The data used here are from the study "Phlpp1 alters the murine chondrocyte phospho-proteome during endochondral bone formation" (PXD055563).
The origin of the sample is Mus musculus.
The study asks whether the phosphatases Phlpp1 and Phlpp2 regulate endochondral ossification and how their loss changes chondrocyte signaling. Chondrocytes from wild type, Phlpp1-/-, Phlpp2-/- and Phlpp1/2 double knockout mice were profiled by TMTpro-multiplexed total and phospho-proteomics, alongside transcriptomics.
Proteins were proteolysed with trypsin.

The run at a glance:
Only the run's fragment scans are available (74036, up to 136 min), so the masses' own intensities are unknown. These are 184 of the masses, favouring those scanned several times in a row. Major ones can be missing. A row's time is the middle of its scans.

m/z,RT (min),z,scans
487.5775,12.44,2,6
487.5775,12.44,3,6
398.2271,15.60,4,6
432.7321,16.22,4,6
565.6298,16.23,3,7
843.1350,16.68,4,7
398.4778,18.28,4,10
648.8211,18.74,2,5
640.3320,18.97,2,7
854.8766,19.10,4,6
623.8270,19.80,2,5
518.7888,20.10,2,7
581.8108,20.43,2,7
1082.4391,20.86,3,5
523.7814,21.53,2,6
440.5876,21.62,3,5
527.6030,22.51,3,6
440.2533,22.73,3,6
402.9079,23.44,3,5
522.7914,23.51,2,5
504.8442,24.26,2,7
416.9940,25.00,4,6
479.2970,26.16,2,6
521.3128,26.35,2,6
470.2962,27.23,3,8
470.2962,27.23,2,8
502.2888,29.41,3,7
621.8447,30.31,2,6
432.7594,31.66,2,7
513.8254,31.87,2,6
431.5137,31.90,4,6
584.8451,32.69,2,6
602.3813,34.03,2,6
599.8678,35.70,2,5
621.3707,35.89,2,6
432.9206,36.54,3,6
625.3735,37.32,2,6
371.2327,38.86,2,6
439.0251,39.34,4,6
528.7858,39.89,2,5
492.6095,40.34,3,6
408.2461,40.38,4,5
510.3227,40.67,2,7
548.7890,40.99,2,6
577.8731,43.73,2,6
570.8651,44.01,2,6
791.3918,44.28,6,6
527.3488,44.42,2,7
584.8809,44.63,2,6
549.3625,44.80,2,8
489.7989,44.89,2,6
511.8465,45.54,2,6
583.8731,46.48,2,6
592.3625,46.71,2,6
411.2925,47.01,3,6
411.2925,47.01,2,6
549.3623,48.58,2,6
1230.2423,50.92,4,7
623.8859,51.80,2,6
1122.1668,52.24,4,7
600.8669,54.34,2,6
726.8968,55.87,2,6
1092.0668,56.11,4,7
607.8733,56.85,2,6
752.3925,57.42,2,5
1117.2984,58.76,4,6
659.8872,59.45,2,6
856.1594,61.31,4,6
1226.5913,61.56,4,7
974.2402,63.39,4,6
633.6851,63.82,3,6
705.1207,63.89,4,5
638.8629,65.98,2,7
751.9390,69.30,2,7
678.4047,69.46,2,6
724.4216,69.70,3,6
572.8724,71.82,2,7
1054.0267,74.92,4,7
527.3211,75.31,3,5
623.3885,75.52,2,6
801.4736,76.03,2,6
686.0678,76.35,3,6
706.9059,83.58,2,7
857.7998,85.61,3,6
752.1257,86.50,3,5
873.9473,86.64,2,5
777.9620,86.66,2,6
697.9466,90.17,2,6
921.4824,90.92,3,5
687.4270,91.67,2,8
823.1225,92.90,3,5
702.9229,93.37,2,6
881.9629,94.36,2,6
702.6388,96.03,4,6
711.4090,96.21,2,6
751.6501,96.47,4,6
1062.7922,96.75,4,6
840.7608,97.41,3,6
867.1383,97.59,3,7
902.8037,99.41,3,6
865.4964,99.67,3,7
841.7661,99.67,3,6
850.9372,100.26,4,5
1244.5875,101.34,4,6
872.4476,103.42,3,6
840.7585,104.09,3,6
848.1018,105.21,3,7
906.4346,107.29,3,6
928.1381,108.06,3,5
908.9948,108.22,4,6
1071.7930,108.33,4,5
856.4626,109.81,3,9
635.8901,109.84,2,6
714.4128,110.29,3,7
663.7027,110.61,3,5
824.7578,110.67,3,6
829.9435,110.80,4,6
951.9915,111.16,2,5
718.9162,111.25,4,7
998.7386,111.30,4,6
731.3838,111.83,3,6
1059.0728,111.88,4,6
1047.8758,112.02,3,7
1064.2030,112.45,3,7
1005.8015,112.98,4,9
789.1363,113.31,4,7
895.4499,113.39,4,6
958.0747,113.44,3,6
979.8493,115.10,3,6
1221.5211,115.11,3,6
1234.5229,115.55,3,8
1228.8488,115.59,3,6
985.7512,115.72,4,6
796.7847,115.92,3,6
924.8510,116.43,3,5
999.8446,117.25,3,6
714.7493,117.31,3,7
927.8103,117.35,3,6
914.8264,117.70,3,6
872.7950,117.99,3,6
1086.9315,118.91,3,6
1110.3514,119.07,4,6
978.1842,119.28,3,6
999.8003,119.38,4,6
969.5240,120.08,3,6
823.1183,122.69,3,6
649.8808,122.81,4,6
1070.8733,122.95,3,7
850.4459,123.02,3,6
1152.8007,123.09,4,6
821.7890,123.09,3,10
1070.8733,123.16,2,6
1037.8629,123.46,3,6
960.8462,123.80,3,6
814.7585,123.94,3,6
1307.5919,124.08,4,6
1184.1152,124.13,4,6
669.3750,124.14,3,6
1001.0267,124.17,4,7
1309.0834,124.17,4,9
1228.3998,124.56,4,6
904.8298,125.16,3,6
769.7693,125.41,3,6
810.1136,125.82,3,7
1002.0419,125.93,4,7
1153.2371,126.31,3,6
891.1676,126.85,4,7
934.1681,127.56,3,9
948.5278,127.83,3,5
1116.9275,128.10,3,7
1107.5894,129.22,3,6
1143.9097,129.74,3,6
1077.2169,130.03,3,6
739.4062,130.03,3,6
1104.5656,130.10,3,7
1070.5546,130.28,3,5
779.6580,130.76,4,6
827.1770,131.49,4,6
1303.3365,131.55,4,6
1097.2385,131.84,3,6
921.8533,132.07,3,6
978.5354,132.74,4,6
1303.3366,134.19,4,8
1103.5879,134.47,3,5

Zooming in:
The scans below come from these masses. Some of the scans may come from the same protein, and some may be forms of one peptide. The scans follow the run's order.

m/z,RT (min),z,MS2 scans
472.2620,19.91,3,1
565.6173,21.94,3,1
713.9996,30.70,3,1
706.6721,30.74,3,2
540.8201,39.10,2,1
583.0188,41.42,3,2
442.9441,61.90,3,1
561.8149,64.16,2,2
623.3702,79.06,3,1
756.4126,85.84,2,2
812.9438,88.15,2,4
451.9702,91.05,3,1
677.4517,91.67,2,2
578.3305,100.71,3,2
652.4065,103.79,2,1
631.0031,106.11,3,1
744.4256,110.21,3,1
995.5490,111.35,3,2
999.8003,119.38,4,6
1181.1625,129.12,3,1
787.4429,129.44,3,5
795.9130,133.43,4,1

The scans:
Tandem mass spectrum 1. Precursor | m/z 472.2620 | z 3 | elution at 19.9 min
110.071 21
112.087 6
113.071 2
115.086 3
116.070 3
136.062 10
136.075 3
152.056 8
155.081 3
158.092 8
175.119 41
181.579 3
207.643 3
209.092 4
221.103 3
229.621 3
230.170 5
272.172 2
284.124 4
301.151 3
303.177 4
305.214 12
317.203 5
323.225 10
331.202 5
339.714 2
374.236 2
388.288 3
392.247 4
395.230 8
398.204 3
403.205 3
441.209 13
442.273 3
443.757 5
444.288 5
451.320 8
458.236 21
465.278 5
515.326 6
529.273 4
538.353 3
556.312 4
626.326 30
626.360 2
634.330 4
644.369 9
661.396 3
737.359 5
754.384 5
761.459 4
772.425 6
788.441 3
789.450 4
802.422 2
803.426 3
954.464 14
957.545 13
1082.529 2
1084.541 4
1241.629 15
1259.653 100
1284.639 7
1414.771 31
Top candidate: (+304.21)-RAEQPAPGER - 99%
Source protein: La ribonucleoprotein 1B (Larp1b, F6U5V1)
Marked peaks: 175.12 y1 | 458.24 y4 | 229.62 y4^2 | 529.27 y5 | 626.33 y6 | 754.38 y7 | 954.46 y9 | 661.40 b3 | 331.20 b3^2 | 789.45 b4 | 395.23 b4^2 | 443.76 b5^2 | 957.55 b6 | 556.31 b8^2 | 158.09 y1-NH3 | 441.21 y4-NH3 | 737.36 y7-NH3 | 515.33 b2-NH3 | 644.37 b3-NH3 | 772.43 b4-NH3 | 761.46 a4 | 1414.77 parent | 284.12 int. PGE | 112.09 immonium R-NH3 | 305.21 whole tag

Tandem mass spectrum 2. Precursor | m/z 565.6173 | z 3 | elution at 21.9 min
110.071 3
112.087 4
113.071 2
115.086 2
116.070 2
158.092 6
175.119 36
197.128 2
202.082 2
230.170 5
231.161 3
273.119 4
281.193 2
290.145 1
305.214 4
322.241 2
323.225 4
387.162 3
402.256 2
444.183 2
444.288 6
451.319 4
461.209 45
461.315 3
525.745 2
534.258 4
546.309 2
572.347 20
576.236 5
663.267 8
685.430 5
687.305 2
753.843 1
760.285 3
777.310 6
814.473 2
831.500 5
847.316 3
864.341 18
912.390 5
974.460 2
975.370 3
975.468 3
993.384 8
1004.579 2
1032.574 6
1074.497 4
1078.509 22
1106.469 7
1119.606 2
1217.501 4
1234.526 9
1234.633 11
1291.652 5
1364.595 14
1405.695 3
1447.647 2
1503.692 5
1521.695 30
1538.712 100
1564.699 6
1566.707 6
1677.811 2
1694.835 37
Top candidate: (+304.21)-RQLESNSDGNDR - 99%
Source protein: tRNA methyltransferase 10 homolog A (Trmt10a, Q8C1Z8)
Marked peaks: 175.12 y1 | 290.15 y2 | 461.21 y4 | 576.24 y5 | 663.27 y6 | 777.31 y7 | 864.34 y8 | 993.38 y9 | 1106.47 y10 | 1234.53 y11 | 461.32 b1 | 231.16 b1^2 | 831.50 b4 | 1032.57 b6 | 1119.61 b7 | 1234.63 b8 | 1291.65 b9 | 1405.70 b10 | 158.09 y1-NH3 | 273.12 y2-NH3 | 387.16 y3-NH3 | 444.18 y4-NH3 | 760.29 y7-NH3 | 847.32 y8-NH3 | 975.37 y9-H2O | 1217.50 y11-NH3 | 572.35 b2-NH3 | 685.43 b3-NH3 | 814.47 b4-NH3 | 1503.69 b11-NH3 | 1004.58 a6 | 1694.84 parent | 202.08 int. SN | 112.09 immonium R-NH3 | 305.21 whole tag

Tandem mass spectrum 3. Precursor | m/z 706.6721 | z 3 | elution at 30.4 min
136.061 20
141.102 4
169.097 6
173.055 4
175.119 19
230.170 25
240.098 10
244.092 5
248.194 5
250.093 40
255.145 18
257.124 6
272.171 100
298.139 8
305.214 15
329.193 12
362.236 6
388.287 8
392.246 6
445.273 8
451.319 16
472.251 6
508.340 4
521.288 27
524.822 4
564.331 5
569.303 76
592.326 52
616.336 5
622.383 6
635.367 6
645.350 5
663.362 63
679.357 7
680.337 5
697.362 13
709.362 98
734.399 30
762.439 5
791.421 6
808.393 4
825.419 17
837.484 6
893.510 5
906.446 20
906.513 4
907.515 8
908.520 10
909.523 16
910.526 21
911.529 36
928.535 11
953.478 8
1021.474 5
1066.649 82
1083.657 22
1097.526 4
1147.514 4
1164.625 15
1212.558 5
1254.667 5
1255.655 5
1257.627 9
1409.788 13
Top candidate: (+304.21)-SEAAAGDDGSQQQPAEPR - 99%
Source protein: Myelin expression factor 2 (Myef2, Q8C854)
Marked peaks: 175.12 y1 | 272.17 y2 | 472.25 y4 | 569.30 y5 | 697.36 y6 | 825.42 y7 | 953.48 y8 | 1097.53 y10 | 1212.56 y11 | 392.25 b1 | 521.29 b2 | 592.33 b3 | 663.36 b4 | 734.40 b5 | 791.42 b6 | 906.45 b7 | 1021.47 b8 | 255.15 y2-NH3 | 679.36 y6-H2O | 680.34 y6-NH3 | 808.39 y7-NH3 | 645.35 b4-H2O | 1147.51 b10-H2O | 564.33 a3 | 635.37 a4 | 141.10 int. PA-CO | 169.10 int. PA | 173.06 int. GD | 244.09 int. AGD | 257.12 int. QQ | 298.14 int. PAE | 305.21 whole tag

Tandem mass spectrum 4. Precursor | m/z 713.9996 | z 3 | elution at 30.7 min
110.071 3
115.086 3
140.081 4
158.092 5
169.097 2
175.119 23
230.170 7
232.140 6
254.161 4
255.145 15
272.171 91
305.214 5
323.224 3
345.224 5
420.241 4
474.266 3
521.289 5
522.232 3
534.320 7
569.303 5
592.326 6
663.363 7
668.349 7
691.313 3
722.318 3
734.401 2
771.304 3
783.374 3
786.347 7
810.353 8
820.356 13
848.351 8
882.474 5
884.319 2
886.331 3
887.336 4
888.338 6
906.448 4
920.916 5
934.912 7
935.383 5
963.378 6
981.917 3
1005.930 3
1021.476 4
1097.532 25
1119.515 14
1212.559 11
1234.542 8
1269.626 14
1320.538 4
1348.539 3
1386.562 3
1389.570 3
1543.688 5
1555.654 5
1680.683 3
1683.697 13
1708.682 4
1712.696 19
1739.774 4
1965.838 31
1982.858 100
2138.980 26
Compared with scan 3, this peptide measures about 21.98 Da heavier. Recurring here: scan 3's b3, b4, b5, b7, y1, y2, y5 and y10. Shifted by that mass: scan 3's y11 to 1234.54.
Top candidate: (+304.21)-SEAAAGDDGSQQQPAEPR with a sodium ion in place of a proton (+21.982 Da) (unlocalised) - 90%
Source protein: Myelin expression factor 2 (Myef2, Q8C854)
Marked peaks: 175.12 y1 | 272.17 y2 | 569.30 y5 | 1097.53 y10 | 1234.54 y11 | 810.35 y16^2 | 521.29 b2 | 592.33 b3 | 663.36 b4 | 734.40 b5 | 906.45 b7 | 1739.77 b15 | 158.09 y1-NH3 | 254.16 y2-H2O | 255.15 y2-NH3 | 1389.57 y13-NH3 | 305.21 whole tag

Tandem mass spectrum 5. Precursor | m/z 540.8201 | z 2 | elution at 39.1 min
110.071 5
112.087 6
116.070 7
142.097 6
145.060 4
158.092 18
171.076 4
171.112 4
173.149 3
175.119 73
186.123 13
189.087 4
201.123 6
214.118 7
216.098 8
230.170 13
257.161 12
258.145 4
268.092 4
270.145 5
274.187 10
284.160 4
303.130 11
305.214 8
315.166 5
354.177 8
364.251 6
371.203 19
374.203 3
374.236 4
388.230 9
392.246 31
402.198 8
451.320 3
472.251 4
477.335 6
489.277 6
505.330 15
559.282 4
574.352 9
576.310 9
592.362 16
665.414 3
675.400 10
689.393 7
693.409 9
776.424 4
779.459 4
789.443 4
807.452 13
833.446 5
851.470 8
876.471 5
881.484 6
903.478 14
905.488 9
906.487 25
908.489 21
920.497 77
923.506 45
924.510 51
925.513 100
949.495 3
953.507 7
Top candidate: (+304.21)-SISTNVR - 99%
Source protein: Armadillo-like helical domain-containing protein 3 (Armh3, Q6PD19)
Marked peaks: 175.12 y1 | 274.19 y2 | 388.23 y3 | 489.28 y4 | 576.31 y5 | 689.39 y6 | 392.25 b1 | 505.33 b2 | 592.36 b3 | 693.41 b4 | 807.45 b5 | 158.09 y1-NH3 | 257.16 y2-NH3 | 371.20 y3-NH3 | 472.25 y4-NH3 | 559.28 y5-NH3 | 574.35 b3-H2O | 675.40 b4-H2O | 789.44 b5-H2O | 364.25 a1 | 477.34 a2 | 665.41 a4 | 779.46 a5 | 303.13 int. STN | 315.17 int. TNV | 402.20 int. STNV | 112.09 immonium R-NH3 | 305.21 whole tag

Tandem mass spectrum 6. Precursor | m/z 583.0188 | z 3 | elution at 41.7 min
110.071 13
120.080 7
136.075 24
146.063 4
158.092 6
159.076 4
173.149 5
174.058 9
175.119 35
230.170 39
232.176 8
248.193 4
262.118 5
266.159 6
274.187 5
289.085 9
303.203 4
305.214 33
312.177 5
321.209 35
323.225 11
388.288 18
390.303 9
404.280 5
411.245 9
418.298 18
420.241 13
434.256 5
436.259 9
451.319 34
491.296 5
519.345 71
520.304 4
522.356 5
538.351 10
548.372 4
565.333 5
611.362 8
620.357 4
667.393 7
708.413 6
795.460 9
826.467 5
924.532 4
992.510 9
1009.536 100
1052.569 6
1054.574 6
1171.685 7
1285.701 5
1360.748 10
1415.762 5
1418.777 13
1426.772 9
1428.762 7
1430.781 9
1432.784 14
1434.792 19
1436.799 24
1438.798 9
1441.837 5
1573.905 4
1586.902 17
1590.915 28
Top candidate: (+304.21)-DK(+304.21)EVESK(+304.21) - 90%
Source protein: Phosphofurin acidic cluster sorting protein 2 (Pacs2, Q3V3Q7)
Marked peaks: 451.32 y1 | 538.35 y2 | 667.39 y3 | 420.24 b1 | 491.30 b3^2 | 305.21 whole tag

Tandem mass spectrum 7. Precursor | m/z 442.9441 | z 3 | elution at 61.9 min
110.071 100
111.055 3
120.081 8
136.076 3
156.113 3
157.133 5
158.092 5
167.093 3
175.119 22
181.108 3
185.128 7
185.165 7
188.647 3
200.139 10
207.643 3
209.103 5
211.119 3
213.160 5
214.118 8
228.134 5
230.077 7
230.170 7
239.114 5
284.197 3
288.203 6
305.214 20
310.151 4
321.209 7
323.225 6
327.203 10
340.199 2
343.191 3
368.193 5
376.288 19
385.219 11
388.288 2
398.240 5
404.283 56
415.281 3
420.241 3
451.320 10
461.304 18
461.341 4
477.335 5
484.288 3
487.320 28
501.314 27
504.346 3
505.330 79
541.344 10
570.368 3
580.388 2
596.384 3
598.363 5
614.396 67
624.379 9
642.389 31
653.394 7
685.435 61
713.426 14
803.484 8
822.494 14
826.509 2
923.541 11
Top candidate: (+304.21)-VTHALVNIR - 99%
Source protein: Armadillo-like helical domain-containing protein 3 (Armh3, Q6PD19)
Marked peaks: 175.12 y1 | 288.20 y2 | 501.31 y4 | 614.40 y5 | 685.44 y6 | 822.49 y7 | 923.54 y8 | 404.28 b1 | 505.33 b2 | 642.39 b3 | 713.43 b4 | 826.51 b5 | 158.09 y1-NH3 | 385.22 y3-NH3 | 484.29 y4-NH3 | 487.32 b2-H2O | 624.38 b3-H2O | 376.29 a1 | 477.34 a2 | 157.13 int. AL-CO | 181.11 int. HA-CO | 185.13 int. AL | 185.17 int. LV-CO | 200.14 int. NI-CO | 209.10 int. HA | 211.12 int. TH-CO | 213.16 int. LV | 214.12 int. VN | 228.13 int. NI | 239.11 int. TH | 284.20 int. ALV | 310.15 int. THA | 327.20 int. LVN | 398.24 int. ALVN | 110.07 immonium H | 305.21 whole tag

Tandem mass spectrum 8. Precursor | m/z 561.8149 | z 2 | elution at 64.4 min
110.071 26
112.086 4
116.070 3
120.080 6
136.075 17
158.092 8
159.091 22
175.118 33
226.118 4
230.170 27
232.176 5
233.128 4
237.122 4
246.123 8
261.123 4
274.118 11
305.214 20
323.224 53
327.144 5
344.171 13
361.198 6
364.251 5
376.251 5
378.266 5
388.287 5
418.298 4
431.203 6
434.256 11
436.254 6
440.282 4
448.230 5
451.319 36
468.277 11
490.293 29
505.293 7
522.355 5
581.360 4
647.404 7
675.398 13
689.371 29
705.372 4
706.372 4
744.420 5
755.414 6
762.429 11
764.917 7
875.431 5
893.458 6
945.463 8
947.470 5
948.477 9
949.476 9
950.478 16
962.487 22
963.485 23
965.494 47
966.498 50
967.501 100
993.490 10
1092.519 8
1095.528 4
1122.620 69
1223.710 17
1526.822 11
Top candidate: (+304.21)-EAGLSWR - 99%
Source protein: Eukaryotic translation initiation factor 4 gamma 1 (Eif4g1, Q6NZJ6)
Marked peaks: 175.12 y1 | 361.20 y2 | 448.23 y3 | 689.37 y6 | 434.26 b1 | 505.29 b2 | 675.40 b4 | 762.43 b5 | 158.09 y1-NH3 | 344.17 y2-NH3 | 431.20 y3-NH3 | 744.42 b5-H2O | 647.40 a4 | 1122.62 parent | 112.09 immonium R-NH3 | 159.09 immonium W | 305.21 whole tag

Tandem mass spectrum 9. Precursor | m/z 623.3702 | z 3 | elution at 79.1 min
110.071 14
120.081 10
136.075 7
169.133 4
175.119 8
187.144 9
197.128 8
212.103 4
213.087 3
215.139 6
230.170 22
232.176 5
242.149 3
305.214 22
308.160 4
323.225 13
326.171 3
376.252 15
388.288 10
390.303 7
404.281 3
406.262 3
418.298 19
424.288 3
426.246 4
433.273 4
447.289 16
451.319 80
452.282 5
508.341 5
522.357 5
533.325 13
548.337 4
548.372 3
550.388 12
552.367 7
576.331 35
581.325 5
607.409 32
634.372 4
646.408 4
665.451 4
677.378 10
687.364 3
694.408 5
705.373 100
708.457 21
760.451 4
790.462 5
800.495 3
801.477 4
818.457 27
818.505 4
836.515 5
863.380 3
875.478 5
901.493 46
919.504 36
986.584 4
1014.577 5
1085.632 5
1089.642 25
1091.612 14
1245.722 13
Top candidate: (+304.21)-AAEEITLQTGVK(+304.21) - 99%
Source protein: Methionine synthase (Mtr, A6H5Y3)
Marked peaks: 451.32 y1 | 550.39 y2 | 607.41 y3 | 708.46 y4 | 836.52 y5 | 376.25 b1 | 447.29 b2 | 576.33 b3 | 705.37 b4 | 818.46 b5 | 919.50 b6 | 818.51 y5-H2O | 687.36 b4-H2O | 901.49 b6-H2O | 1014.58 b7-H2O | 548.34 a3 | 677.38 a4 | 790.46 a5 | 187.14 int. IT-CO | 197.13 int. IT-H2O | 215.14 int. IT | 242.15 int. LQ | 305.21 whole tag

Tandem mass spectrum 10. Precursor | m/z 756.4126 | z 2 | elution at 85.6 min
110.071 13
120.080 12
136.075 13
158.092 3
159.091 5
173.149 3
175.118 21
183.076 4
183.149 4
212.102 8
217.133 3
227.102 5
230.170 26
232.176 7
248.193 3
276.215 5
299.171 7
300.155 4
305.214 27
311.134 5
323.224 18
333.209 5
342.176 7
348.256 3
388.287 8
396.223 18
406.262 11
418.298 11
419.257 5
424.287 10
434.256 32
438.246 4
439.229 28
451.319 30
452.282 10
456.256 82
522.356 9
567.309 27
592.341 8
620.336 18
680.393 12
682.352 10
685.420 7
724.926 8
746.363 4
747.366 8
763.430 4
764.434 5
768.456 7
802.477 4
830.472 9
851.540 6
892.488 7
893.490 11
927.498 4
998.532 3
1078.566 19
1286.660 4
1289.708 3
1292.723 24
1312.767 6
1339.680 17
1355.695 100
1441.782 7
Top candidate: (+304.21)-EWPLPEPPSR - 99%
Source protein: Lipase maturation factor 1 (Lmf1, Q3U3R4)
Marked peaks: 175.12 y1 | 456.26 y4 | 682.35 y6 | 892.49 y8 | 1078.57 y9 | 434.26 b1 | 620.34 b2 | 830.47 b4 | 158.09 y1-NH3 | 342.18 y3-NH3 | 438.25 y4-H2O | 439.23 y4-NH3 | 406.26 a1 | 592.34 a2 | 802.48 a4 | 159.09 immonium W | 305.21 whole tag

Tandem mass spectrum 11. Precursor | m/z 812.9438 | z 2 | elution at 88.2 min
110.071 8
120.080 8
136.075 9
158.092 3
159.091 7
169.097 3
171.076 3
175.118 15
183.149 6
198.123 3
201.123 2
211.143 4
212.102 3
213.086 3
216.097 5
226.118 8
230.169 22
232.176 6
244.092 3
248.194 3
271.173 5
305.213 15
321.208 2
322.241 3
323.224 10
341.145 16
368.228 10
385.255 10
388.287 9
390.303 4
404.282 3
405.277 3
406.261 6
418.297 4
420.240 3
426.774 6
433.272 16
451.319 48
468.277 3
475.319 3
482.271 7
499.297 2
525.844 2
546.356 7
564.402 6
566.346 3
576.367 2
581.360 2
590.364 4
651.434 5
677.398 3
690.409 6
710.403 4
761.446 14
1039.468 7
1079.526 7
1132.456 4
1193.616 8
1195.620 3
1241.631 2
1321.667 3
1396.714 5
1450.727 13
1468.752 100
Top candidate: (+304.21)-QIMNTSFNPLR - 99%
Source protein: Lipase maturation factor 1 (Lmf1, Q3U3R4)
Marked peaks: 175.12 y1 | 385.26 y3 | 499.30 y4 | 1079.53 y9 | 433.27 b1 | 546.36 b2 | 677.40 b3 | 158.09 y1-NH3 | 271.17 y2-NH3 | 368.23 y3-NH3 | 482.27 y4-NH3 | 405.28 a1 | 120.08 immonium F | 305.21 whole tag

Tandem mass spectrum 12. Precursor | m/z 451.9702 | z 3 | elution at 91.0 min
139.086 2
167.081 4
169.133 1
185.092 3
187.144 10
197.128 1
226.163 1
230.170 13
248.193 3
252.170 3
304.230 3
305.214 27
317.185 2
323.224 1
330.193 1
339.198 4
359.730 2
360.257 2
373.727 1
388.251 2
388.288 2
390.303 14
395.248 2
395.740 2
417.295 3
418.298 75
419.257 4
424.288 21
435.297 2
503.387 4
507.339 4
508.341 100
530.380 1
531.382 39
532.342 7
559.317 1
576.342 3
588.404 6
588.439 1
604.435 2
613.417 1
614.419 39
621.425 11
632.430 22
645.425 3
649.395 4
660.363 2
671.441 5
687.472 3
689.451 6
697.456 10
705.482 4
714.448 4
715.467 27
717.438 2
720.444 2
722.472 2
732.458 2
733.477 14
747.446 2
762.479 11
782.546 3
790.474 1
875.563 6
Top candidate: (+304.21)-LLTTIGK(+304.21) - 95%
Source protein: Eukaryotic translation initiation factor 4 gamma 1 (Eif4g1, Q6NZJ6) (or a close relative)
Marked peaks: 226.16 y1^2 | 508.34 y2 | 621.43 y3 | 722.47 y4 | 418.30 b1 | 531.38 b2 | 632.43 b3 | 733.48 b4 | 614.42 b3-H2O | 715.47 b4-H2O | 390.30 a1 | 503.39 a2 | 604.44 a3 | 705.48 a4 | 305.21 whole tag

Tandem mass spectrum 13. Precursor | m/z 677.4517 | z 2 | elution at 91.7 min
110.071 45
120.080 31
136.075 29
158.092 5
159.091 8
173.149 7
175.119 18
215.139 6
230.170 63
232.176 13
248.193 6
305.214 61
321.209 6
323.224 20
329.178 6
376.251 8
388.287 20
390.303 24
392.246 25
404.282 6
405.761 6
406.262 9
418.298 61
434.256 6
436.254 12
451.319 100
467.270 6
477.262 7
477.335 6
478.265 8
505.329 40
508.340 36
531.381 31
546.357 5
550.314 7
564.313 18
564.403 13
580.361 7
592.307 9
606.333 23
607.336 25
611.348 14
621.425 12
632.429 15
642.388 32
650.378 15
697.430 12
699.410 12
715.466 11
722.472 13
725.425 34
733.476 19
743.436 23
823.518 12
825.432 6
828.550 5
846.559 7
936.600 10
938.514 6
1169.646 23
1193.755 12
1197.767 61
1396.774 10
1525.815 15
The same neutral mass as scan 12, at another charge. Shared peaks include scan 12's b1, b2, b3, b4, y2, y3 and y4.
Top candidate: (+304.21)-LLTTIGK(+304.21) - 95%
Source protein: Eukaryotic translation initiation factor 4 gamma 1 (Eif4g1, Q6NZJ6) (or a close relative)
Marked peaks: 451.32 y1 | 508.34 y2 | 621.43 y3 | 722.47 y4 | 823.52 y5 | 936.60 y6 | 418.30 b1 | 531.38 b2 | 632.43 b3 | 733.48 b4 | 846.56 b5 | 715.47 b4-H2O | 828.55 b5-H2O | 390.30 a1 | 305.21 whole tag

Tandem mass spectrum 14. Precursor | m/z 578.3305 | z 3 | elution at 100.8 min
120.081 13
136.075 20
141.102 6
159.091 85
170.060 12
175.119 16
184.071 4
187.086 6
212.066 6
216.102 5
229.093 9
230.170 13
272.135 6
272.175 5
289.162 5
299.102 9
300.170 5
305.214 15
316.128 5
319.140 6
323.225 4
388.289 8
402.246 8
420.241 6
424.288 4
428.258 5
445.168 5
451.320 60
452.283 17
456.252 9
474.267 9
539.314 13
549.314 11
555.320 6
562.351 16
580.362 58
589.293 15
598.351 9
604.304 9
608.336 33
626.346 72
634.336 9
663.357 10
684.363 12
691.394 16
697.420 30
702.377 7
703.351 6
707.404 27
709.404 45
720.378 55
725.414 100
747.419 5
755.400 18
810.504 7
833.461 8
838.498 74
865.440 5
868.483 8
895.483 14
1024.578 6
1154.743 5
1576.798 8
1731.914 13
Top candidate: (+304.21)-FSSVLWEEK(+304.21) - 99%
Source protein: Dehydrogenase/reductase SDR family member 4 (Dhrs4, Q99LB2)
Marked peaks: 451.32 y1 | 580.36 y2 | 709.40 y3 | 895.48 y4 | 452.28 b1 | 539.31 b2 | 626.35 b3 | 725.41 b4 | 838.50 b5 | 1024.58 b6 | 562.35 y2-H2O | 691.39 y3-H2O | 608.34 b3-H2O | 707.40 b4-H2O | 424.29 a1 | 598.35 a3 | 697.42 a4 | 810.50 a5 | 272.18 int. LW-CO | 300.17 int. LW | 316.13 int. WE | 445.17 int. WEE | 120.08 immonium F | 159.09 immonium W | 305.21 whole tag

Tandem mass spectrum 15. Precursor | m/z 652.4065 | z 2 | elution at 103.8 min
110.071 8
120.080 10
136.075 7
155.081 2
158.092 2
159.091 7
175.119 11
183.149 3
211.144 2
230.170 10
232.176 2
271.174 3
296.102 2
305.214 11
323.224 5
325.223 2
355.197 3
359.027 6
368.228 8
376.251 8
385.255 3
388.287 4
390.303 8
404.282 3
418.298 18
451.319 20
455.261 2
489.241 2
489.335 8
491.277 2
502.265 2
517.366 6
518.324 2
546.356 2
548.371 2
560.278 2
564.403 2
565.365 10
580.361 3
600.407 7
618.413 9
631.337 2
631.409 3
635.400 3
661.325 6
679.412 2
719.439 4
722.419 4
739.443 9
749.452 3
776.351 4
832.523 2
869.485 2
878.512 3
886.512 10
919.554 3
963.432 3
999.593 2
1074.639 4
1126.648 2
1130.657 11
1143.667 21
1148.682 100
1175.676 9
Top candidate: (+304.21)-IFPGLSPLR - 99%
Source protein: F-actin-uncapping protein LRRC16A (Carmil1, Q6EDY6)
Marked peaks: 175.12 y1 | 385.26 y3 | 739.44 y7 | 886.51 y8 | 418.30 b1 | 565.37 b2 | 719.44 b4 | 832.52 b5 | 919.55 b6 | 158.09 y1-NH3 | 271.17 y2-NH3 | 368.23 y3-NH3 | 455.26 y4-NH3 | 722.42 y7-NH3 | 869.49 y8-NH3 | 390.30 a1 | 355.20 int. PGLS | 120.08 immonium F | 305.21 whole tag
Likely interfering peptide: (+304.21)-LVTMQIWDTAGQER (3+), giving 489.24 y4 | 517.37 b2 | 560.28 y5 | 618.41 b3 | 661.33 y6 | 749.45 b4 | 776.35 y7

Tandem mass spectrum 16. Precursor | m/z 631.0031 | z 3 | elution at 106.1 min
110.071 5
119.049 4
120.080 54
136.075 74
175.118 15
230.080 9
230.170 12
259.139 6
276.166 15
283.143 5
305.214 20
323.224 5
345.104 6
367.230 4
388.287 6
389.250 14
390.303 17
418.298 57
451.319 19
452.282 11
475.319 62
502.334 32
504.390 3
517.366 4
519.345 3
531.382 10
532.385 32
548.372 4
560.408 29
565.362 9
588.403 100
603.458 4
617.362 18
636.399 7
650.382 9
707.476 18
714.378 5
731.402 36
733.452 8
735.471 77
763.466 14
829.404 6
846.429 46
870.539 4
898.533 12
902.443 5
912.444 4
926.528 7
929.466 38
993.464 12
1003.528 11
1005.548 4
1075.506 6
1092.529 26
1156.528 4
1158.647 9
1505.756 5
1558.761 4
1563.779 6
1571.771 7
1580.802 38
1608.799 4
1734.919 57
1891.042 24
Top candidate: (+304.21)-IGLFYM(+15.99)DNDLITR - 99%
Source protein: 26S proteasome non-ATPase regulatory subunit 6 (Psmd6, Q99JI4)
Marked peaks: 175.12 y1 | 276.17 y2 | 389.25 y3 | 502.33 y4 | 617.36 y5 | 731.40 y6 | 846.43 y7 | 993.46 y8 | 1156.53 y9 | 418.30 b1 | 475.32 b2 | 588.40 b3 | 735.47 b4 | 898.53 b5 | 259.14 y2-NH3 | 714.38 y6-NH3 | 829.40 y7-NH3 | 929.47 y8-CH4SO | 1092.53 y9-CH4SO | 390.30 a1 | 560.41 a3 | 707.48 a4 | 870.54 a5 | 345.10 int. DND | 120.08 immonium F | 136.08 immonium Y | 305.21 whole tag

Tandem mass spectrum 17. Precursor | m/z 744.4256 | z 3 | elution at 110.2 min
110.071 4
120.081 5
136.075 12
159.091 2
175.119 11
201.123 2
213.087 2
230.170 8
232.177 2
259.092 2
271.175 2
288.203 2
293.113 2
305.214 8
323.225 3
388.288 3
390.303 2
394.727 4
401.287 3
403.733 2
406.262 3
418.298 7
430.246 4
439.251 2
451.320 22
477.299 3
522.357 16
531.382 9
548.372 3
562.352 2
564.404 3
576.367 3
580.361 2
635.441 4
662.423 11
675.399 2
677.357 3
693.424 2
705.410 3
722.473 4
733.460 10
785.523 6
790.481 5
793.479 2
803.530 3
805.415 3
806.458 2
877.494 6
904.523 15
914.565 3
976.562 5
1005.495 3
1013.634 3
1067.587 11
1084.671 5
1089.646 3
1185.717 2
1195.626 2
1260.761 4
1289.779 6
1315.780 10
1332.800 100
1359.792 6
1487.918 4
Top candidate: (+304.21)-LIMAGNYEEALSIAK(+304.21) - 99%
Source protein: Methionine synthase (Mtr, A6H5Y3)
Marked peaks: 451.32 y1 | 522.36 y2 | 635.44 y3 | 722.47 y4 | 418.30 b1 | 531.38 b2 | 662.42 b3 | 733.46 b4 | 790.48 b5 | 904.52 b6 | 1067.59 b7 | 390.30 a1 | 136.08 immonium Y | 305.21 whole tag

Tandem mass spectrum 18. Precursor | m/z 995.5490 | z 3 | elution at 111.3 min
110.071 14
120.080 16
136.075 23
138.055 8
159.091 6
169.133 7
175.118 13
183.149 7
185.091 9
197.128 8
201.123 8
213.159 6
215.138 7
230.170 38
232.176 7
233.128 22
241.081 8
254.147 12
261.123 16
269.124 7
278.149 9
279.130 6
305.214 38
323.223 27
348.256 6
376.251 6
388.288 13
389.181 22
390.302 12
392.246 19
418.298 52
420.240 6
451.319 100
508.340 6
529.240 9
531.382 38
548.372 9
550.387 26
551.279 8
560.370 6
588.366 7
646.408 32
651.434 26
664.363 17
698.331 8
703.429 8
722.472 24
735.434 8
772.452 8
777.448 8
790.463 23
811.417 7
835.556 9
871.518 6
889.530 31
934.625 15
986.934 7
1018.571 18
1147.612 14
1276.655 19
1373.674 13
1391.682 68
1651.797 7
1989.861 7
Top candidate: (+304.21)-LIN(+0.98)GSVEEEDPYQGTIVLATVK(+304.21) - 99%
Source protein: Methionine synthase (Mtr, A6H5Y3)
Marked peaks: 451.32 y1 | 550.39 y2 | 651.43 y3 | 722.47 y4 | 835.56 y5 | 934.63 y6 | 418.30 b1 | 531.38 b2 | 646.41 b3 | 703.43 b4 | 790.46 b5 | 889.53 b6 | 1018.57 b7 | 1147.61 b8 | 1276.66 b9 | 1391.68 b10 | 1651.80 b12 | 772.45 b5-H2O | 871.52 b6-H2O | 1373.67 b10-H2O | 390.30 a1 | 197.13 int. TI-H2O | 201.12 int. TV | 213.16 int. IV | 215.14 int. TI | 233.13 int. PY-CO | 261.12 int. PY | 389.18 int. PYQ | 136.08 immonium Y | 305.21 whole tag

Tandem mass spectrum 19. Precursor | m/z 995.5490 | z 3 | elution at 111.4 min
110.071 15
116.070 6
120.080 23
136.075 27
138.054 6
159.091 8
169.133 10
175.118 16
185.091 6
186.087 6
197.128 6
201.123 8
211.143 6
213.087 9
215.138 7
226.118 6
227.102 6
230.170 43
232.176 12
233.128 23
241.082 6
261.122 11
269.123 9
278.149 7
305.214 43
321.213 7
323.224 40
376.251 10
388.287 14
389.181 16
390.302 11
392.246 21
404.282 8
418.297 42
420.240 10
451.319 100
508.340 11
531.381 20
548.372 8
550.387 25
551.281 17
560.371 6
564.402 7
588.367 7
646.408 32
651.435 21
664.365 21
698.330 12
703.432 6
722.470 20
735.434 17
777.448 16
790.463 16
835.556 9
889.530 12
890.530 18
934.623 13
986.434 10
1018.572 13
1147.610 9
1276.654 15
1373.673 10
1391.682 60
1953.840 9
Same precursor as scan 18 and at about the same time. Shared peaks include that scan's b9, b10, y1, y2, y3, y4, y5 and y6.
Top candidate: (+304.21)-LIN(+0.98)GSVEEEDPYQGTIVLATVK(+304.21) - 99%
Source protein: Methionine synthase (Mtr, A6H5Y3)
Marked peaks: 451.32 y1 | 550.39 y2 | 651.44 y3 | 722.47 y4 | 835.56 y5 | 934.62 y6 | 418.30 b1 | 531.38 b2 | 646.41 b3 | 703.43 b4 | 790.46 b5 | 889.53 b6 | 1018.57 b7 | 1147.61 b8 | 1276.65 b9 | 1391.68 b10 | 1373.67 b10-H2O | 390.30 a1 | 185.09 int. DP-CO | 186.09 int. QG | 197.13 int. TI-H2O | 201.12 int. TV | 213.09 int. DP | 215.14 int. TI | 233.13 int. PY-CO | 261.12 int. PY | 389.18 int. PYQ | 136.08 immonium Y | 305.21 whole tag

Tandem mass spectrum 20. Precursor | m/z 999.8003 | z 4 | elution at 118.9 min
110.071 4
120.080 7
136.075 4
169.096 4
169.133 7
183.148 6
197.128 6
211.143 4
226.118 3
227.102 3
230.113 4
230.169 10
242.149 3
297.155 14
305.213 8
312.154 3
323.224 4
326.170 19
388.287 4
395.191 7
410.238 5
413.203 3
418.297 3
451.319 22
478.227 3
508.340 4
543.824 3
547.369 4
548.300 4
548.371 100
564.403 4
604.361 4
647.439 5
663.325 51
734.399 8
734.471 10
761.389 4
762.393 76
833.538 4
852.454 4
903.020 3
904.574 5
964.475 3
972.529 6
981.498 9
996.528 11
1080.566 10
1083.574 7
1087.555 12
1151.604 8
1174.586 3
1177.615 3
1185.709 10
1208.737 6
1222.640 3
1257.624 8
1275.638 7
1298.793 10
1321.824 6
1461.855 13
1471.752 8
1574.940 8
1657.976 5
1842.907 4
Top candidate: (+304.21)-GGEDVPLDSTPVPAQLSQNLEVAAATQVAVSVPK(+304.21) - 90%
Source protein: Eukaryotic translation initiation factor 4 gamma 1 (Eif4g1, Q6NZJ6)
Marked peaks: 451.32 y1 | 548.37 y2 | 647.44 y3 | 734.47 y4 | 833.54 y5 | 904.57 y6 | 548.30 b3 | 663.33 b4 | 762.39 b5 | 972.53 b7 | 1087.56 b8 | 1174.59 b9 | 1275.64 b10 | 1471.75 b12 | 1257.62 b10-H2O | 734.40 a5 | 169.10 int. PA | 169.13 int. VP-CO | 183.15 int. PL-CO | 197.13 int. VP | 211.14 int. PL | 230.11 int. TQ | 242.15 int. QL | 297.16 int. PAQ | 312.15 int. DVP | 326.17 int. PLD | 410.24 int. PAQL | 413.20 int. PLDS | 305.21 whole tag

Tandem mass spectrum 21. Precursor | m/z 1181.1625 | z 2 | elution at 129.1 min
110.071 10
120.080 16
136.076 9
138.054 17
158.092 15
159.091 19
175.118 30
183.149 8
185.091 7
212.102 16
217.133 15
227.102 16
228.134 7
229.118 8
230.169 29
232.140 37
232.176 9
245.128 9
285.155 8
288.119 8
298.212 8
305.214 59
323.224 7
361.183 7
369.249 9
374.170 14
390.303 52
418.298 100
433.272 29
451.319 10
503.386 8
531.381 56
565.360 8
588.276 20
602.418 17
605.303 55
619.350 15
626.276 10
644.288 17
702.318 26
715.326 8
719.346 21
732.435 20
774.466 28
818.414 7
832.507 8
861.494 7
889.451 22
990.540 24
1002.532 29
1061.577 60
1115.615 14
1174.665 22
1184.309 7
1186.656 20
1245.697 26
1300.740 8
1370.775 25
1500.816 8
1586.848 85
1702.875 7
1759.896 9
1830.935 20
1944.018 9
Top candidate: (+304.21)-LLAGDSEALALLAVNPFEGR picked at isotope +1 - 99%
Source protein: Lipase maturation factor 1 (Lmf1, Q3U3R4)
Marked peaks: 175.12 y1 | 232.14 y2 | 361.18 y3 | 605.30 y5 | 719.35 y6 | 818.41 y7 | 889.45 y8 | 1002.53 y9 | 1115.62 y10 | 1186.66 y11 | 1370.78 y13 | 1586.85 y15 | 418.30 b1 | 531.38 b2 | 602.42 b3 | 774.47 b5 | 861.49 b6 | 990.54 b7 | 1061.58 b8 | 1174.67 b9 | 1245.70 b10 | 158.09 y1-NH3 | 588.28 y5-NH3 | 702.32 y6-NH3 | 390.30 a1 | 503.39 a2 | 212.10 int. NP | 217.13 int. PF-CO | 245.13 int. PF | 285.16 int. AVN | 288.12 int. SEA | 298.21 int. LAL | 369.25 int. ALAL | 374.17 int. PFE | 120.08 immonium F | 305.21 whole tag

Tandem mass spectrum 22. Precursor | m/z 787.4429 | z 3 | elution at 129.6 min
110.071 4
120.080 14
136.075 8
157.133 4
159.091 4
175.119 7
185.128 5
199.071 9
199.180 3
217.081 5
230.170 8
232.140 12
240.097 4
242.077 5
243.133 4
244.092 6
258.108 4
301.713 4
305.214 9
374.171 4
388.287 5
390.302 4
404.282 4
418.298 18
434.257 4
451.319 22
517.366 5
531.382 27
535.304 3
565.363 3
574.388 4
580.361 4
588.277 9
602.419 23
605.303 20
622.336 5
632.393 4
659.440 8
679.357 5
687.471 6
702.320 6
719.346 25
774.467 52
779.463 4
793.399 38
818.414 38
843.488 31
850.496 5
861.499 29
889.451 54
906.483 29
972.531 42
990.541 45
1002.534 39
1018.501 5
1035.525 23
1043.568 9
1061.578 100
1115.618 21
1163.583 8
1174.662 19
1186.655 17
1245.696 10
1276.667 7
Top candidate: (+304.21)-LLAGDSEALALLAVNPFEGR - 99%
Source protein: Lipase maturation factor 1 (Lmf1, Q3U3R4)
Marked peaks: 175.12 y1 | 232.14 y2 | 605.30 y5 | 719.35 y6 | 818.41 y7 | 889.45 y8 | 1002.53 y9 | 1115.62 y10 | 1186.66 y11 | 418.30 b1 | 531.38 b2 | 602.42 b3 | 659.44 b4 | 774.47 b5 | 861.50 b6 | 990.54 b7 | 1061.58 b8 | 1174.66 b9 | 1245.70 b10 | 588.28 y5-NH3 | 702.32 y6-NH3 | 843.49 b6-H2O | 972.53 b7-H2O | 1043.57 b8-H2O | 390.30 a1 | 157.13 int. LA-CO | 185.13 int. LA | 199.07 int. SE-H2O | 217.08 int. SE | 244.09 int. AGD | 374.17 int. PFE | 120.08 immonium F | 305.21 whole tag

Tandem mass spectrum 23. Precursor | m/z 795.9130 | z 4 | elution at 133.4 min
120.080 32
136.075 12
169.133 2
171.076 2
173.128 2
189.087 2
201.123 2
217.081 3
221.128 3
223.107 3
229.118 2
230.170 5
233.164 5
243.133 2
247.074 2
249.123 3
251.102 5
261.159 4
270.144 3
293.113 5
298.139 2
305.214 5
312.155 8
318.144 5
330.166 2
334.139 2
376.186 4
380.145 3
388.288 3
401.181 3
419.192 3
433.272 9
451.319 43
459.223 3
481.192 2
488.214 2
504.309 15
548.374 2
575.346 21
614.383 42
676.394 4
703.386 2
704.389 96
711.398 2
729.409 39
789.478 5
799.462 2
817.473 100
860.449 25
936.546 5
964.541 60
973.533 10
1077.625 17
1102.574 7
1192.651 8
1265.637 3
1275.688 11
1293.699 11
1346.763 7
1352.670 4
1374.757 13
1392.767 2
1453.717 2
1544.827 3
Top candidate: (+304.21)-QAAELFLDTVSTFTSYELMDYK(+304.21) - 99%
Source protein: 26S proteasome non-ATPase regulatory subunit 6 (Psmd6, Q99JI4)
Marked peaks: 451.32 y1 | 614.38 y2 | 729.41 y3 | 860.45 y4 | 973.53 y5 | 1102.57 y6 | 1265.64 y7 | 1352.67 y8 | 1453.72 y9 | 433.27 b1 | 504.31 b2 | 575.35 b3 | 704.39 b4 | 817.47 b5 | 964.54 b6 | 1077.63 b7 | 1192.65 b8 | 1293.70 b9 | 1392.77 b10 | 711.40 y3-H2O | 799.46 b5-H2O | 1275.69 b9-H2O | 1374.76 b10-H2O | 676.39 a4 | 789.48 a5 | 936.55 a6 | 171.08 int. ST-H2O | 173.13 int. TV-CO | 189.09 int. ST | 201.12 int. TV | 217.08 int. DT | 221.13 int. TF-CO | 223.11 int. SY-CO | 229.12 int. LD | 233.16 int. LF-CO | 243.13 int. EL | 247.07 int. MD | 249.12 int. TF | 251.10 int. SY | 261.16 int. LF | 293.11 int. YE | 312.16 int. LDT-H2O | 330.17 int. LDT | 376.19 int. FLD | 380.15 int. SYE | 481.19 int. TSYE | 120.08 immonium F | 136.08 immonium Y | 305.21 whole tag

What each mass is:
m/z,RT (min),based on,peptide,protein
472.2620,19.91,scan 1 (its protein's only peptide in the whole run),(+304.21)-RAEQPAPGER,Larp1b (rests on one peptide)
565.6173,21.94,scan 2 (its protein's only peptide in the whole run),(+304.21)-RQLESNSDGNDR,Trmt10a (rests on one peptide)
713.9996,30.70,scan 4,(+304.21)-SEAAAGDDGSQQQPAEPR + a sodium ion in place of a proton (+21.982 Da) (site open),Myef2
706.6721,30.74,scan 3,(+304.21)-SEAAAGDDGSQQQPAEPR,Myef2
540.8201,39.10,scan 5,(+304.21)-SISTNVR,Armh3
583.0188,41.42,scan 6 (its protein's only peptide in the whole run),(+304.21)-DK(+304.21)EVESK(+304.21),Pacs2 (rests on one peptide)
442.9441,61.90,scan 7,(+304.21)-VTHALVNIR,Armh3
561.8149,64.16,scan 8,(+304.21)-EAGLSWR,Eif4g1
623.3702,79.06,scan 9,(+304.21)-AAEEITLQTGVK(+304.21),Mtr
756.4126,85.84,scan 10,(+304.21)-EWPLPEPPSR,Lmf1
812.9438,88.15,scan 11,(+304.21)-QIMNTSFNPLR,Lmf1
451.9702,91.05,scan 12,(+304.21)-LLTTIGK(+304.21),Eif4g1 (or a close relative)
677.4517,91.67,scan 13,(+304.21)-LLTTIGK(+304.21),Eif4g1 (or a close relative)
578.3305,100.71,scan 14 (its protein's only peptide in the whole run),(+304.21)-FSSVLWEEK(+304.21),Dhrs4 (rests on one peptide)
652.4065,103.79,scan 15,(+304.21)-IFPGLSPLR,Carmil1
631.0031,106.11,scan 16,(+304.21)-IGLFYM(+15.99)DNDLITR,Psmd6
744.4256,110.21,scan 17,(+304.21)-LIMAGNYEEALSIAK(+304.21),Mtr
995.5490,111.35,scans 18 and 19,(+304.21)-LIN(+0.98)GSVEEEDPYQGTIVLATVK(+304.21),Mtr
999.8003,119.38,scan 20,(+304.21)-GGEDVPLDSTPVPAQLSQNLEVAAATQVAVSVPK(+304.21),Eif4g1
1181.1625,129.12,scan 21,(+304.21)-LLAGDSEALALLAVNPFEGR picked at isotope +1,Lmf1
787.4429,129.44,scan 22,(+304.21)-LLAGDSEALALLAVNPFEGR,Lmf1
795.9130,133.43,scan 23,(+304.21)-QAAELFLDTVSTFTSYELMDYK(+304.21),Psmd6

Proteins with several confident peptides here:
- Scans 5 and 7: 2 peptides of Armadillo-like helical domain-containing protein 3 (Armh3, Q6PD19). These scans cover residues 586-594 and 662-668 of its 689 residues.
- Scans 8, 12, 13 and 20: 3 peptides of Eukaryotic translation initiation factor 4 gamma 1 (Eif4g1, Q6NZJ6). These scans cover residues 484-517, 942-948 and 1398-1404 of its 1600 residues. 1 of the peptides could also come from a close relative.
- Scans 9, 17, 18 and 19: 3 peptides of Methionine synthase (Mtr, A6H5Y3). These scans cover residues 115-126, 377-391 and 748-769 of its 1253 residues.
- Scans 10, 11, 21 and 22: 3 peptides of Lipase maturation factor 1 (Lmf1, Q3U3R4). These scans cover residues 393-403, 489-508 and 562-571 of its 574 residues.
- Scans 16 and 23: 2 peptides of 26S proteasome non-ATPase regulatory subunit 6 (Psmd6, Q99JI4). These scans cover residues 147-159 and 196-217 of its 389 residues.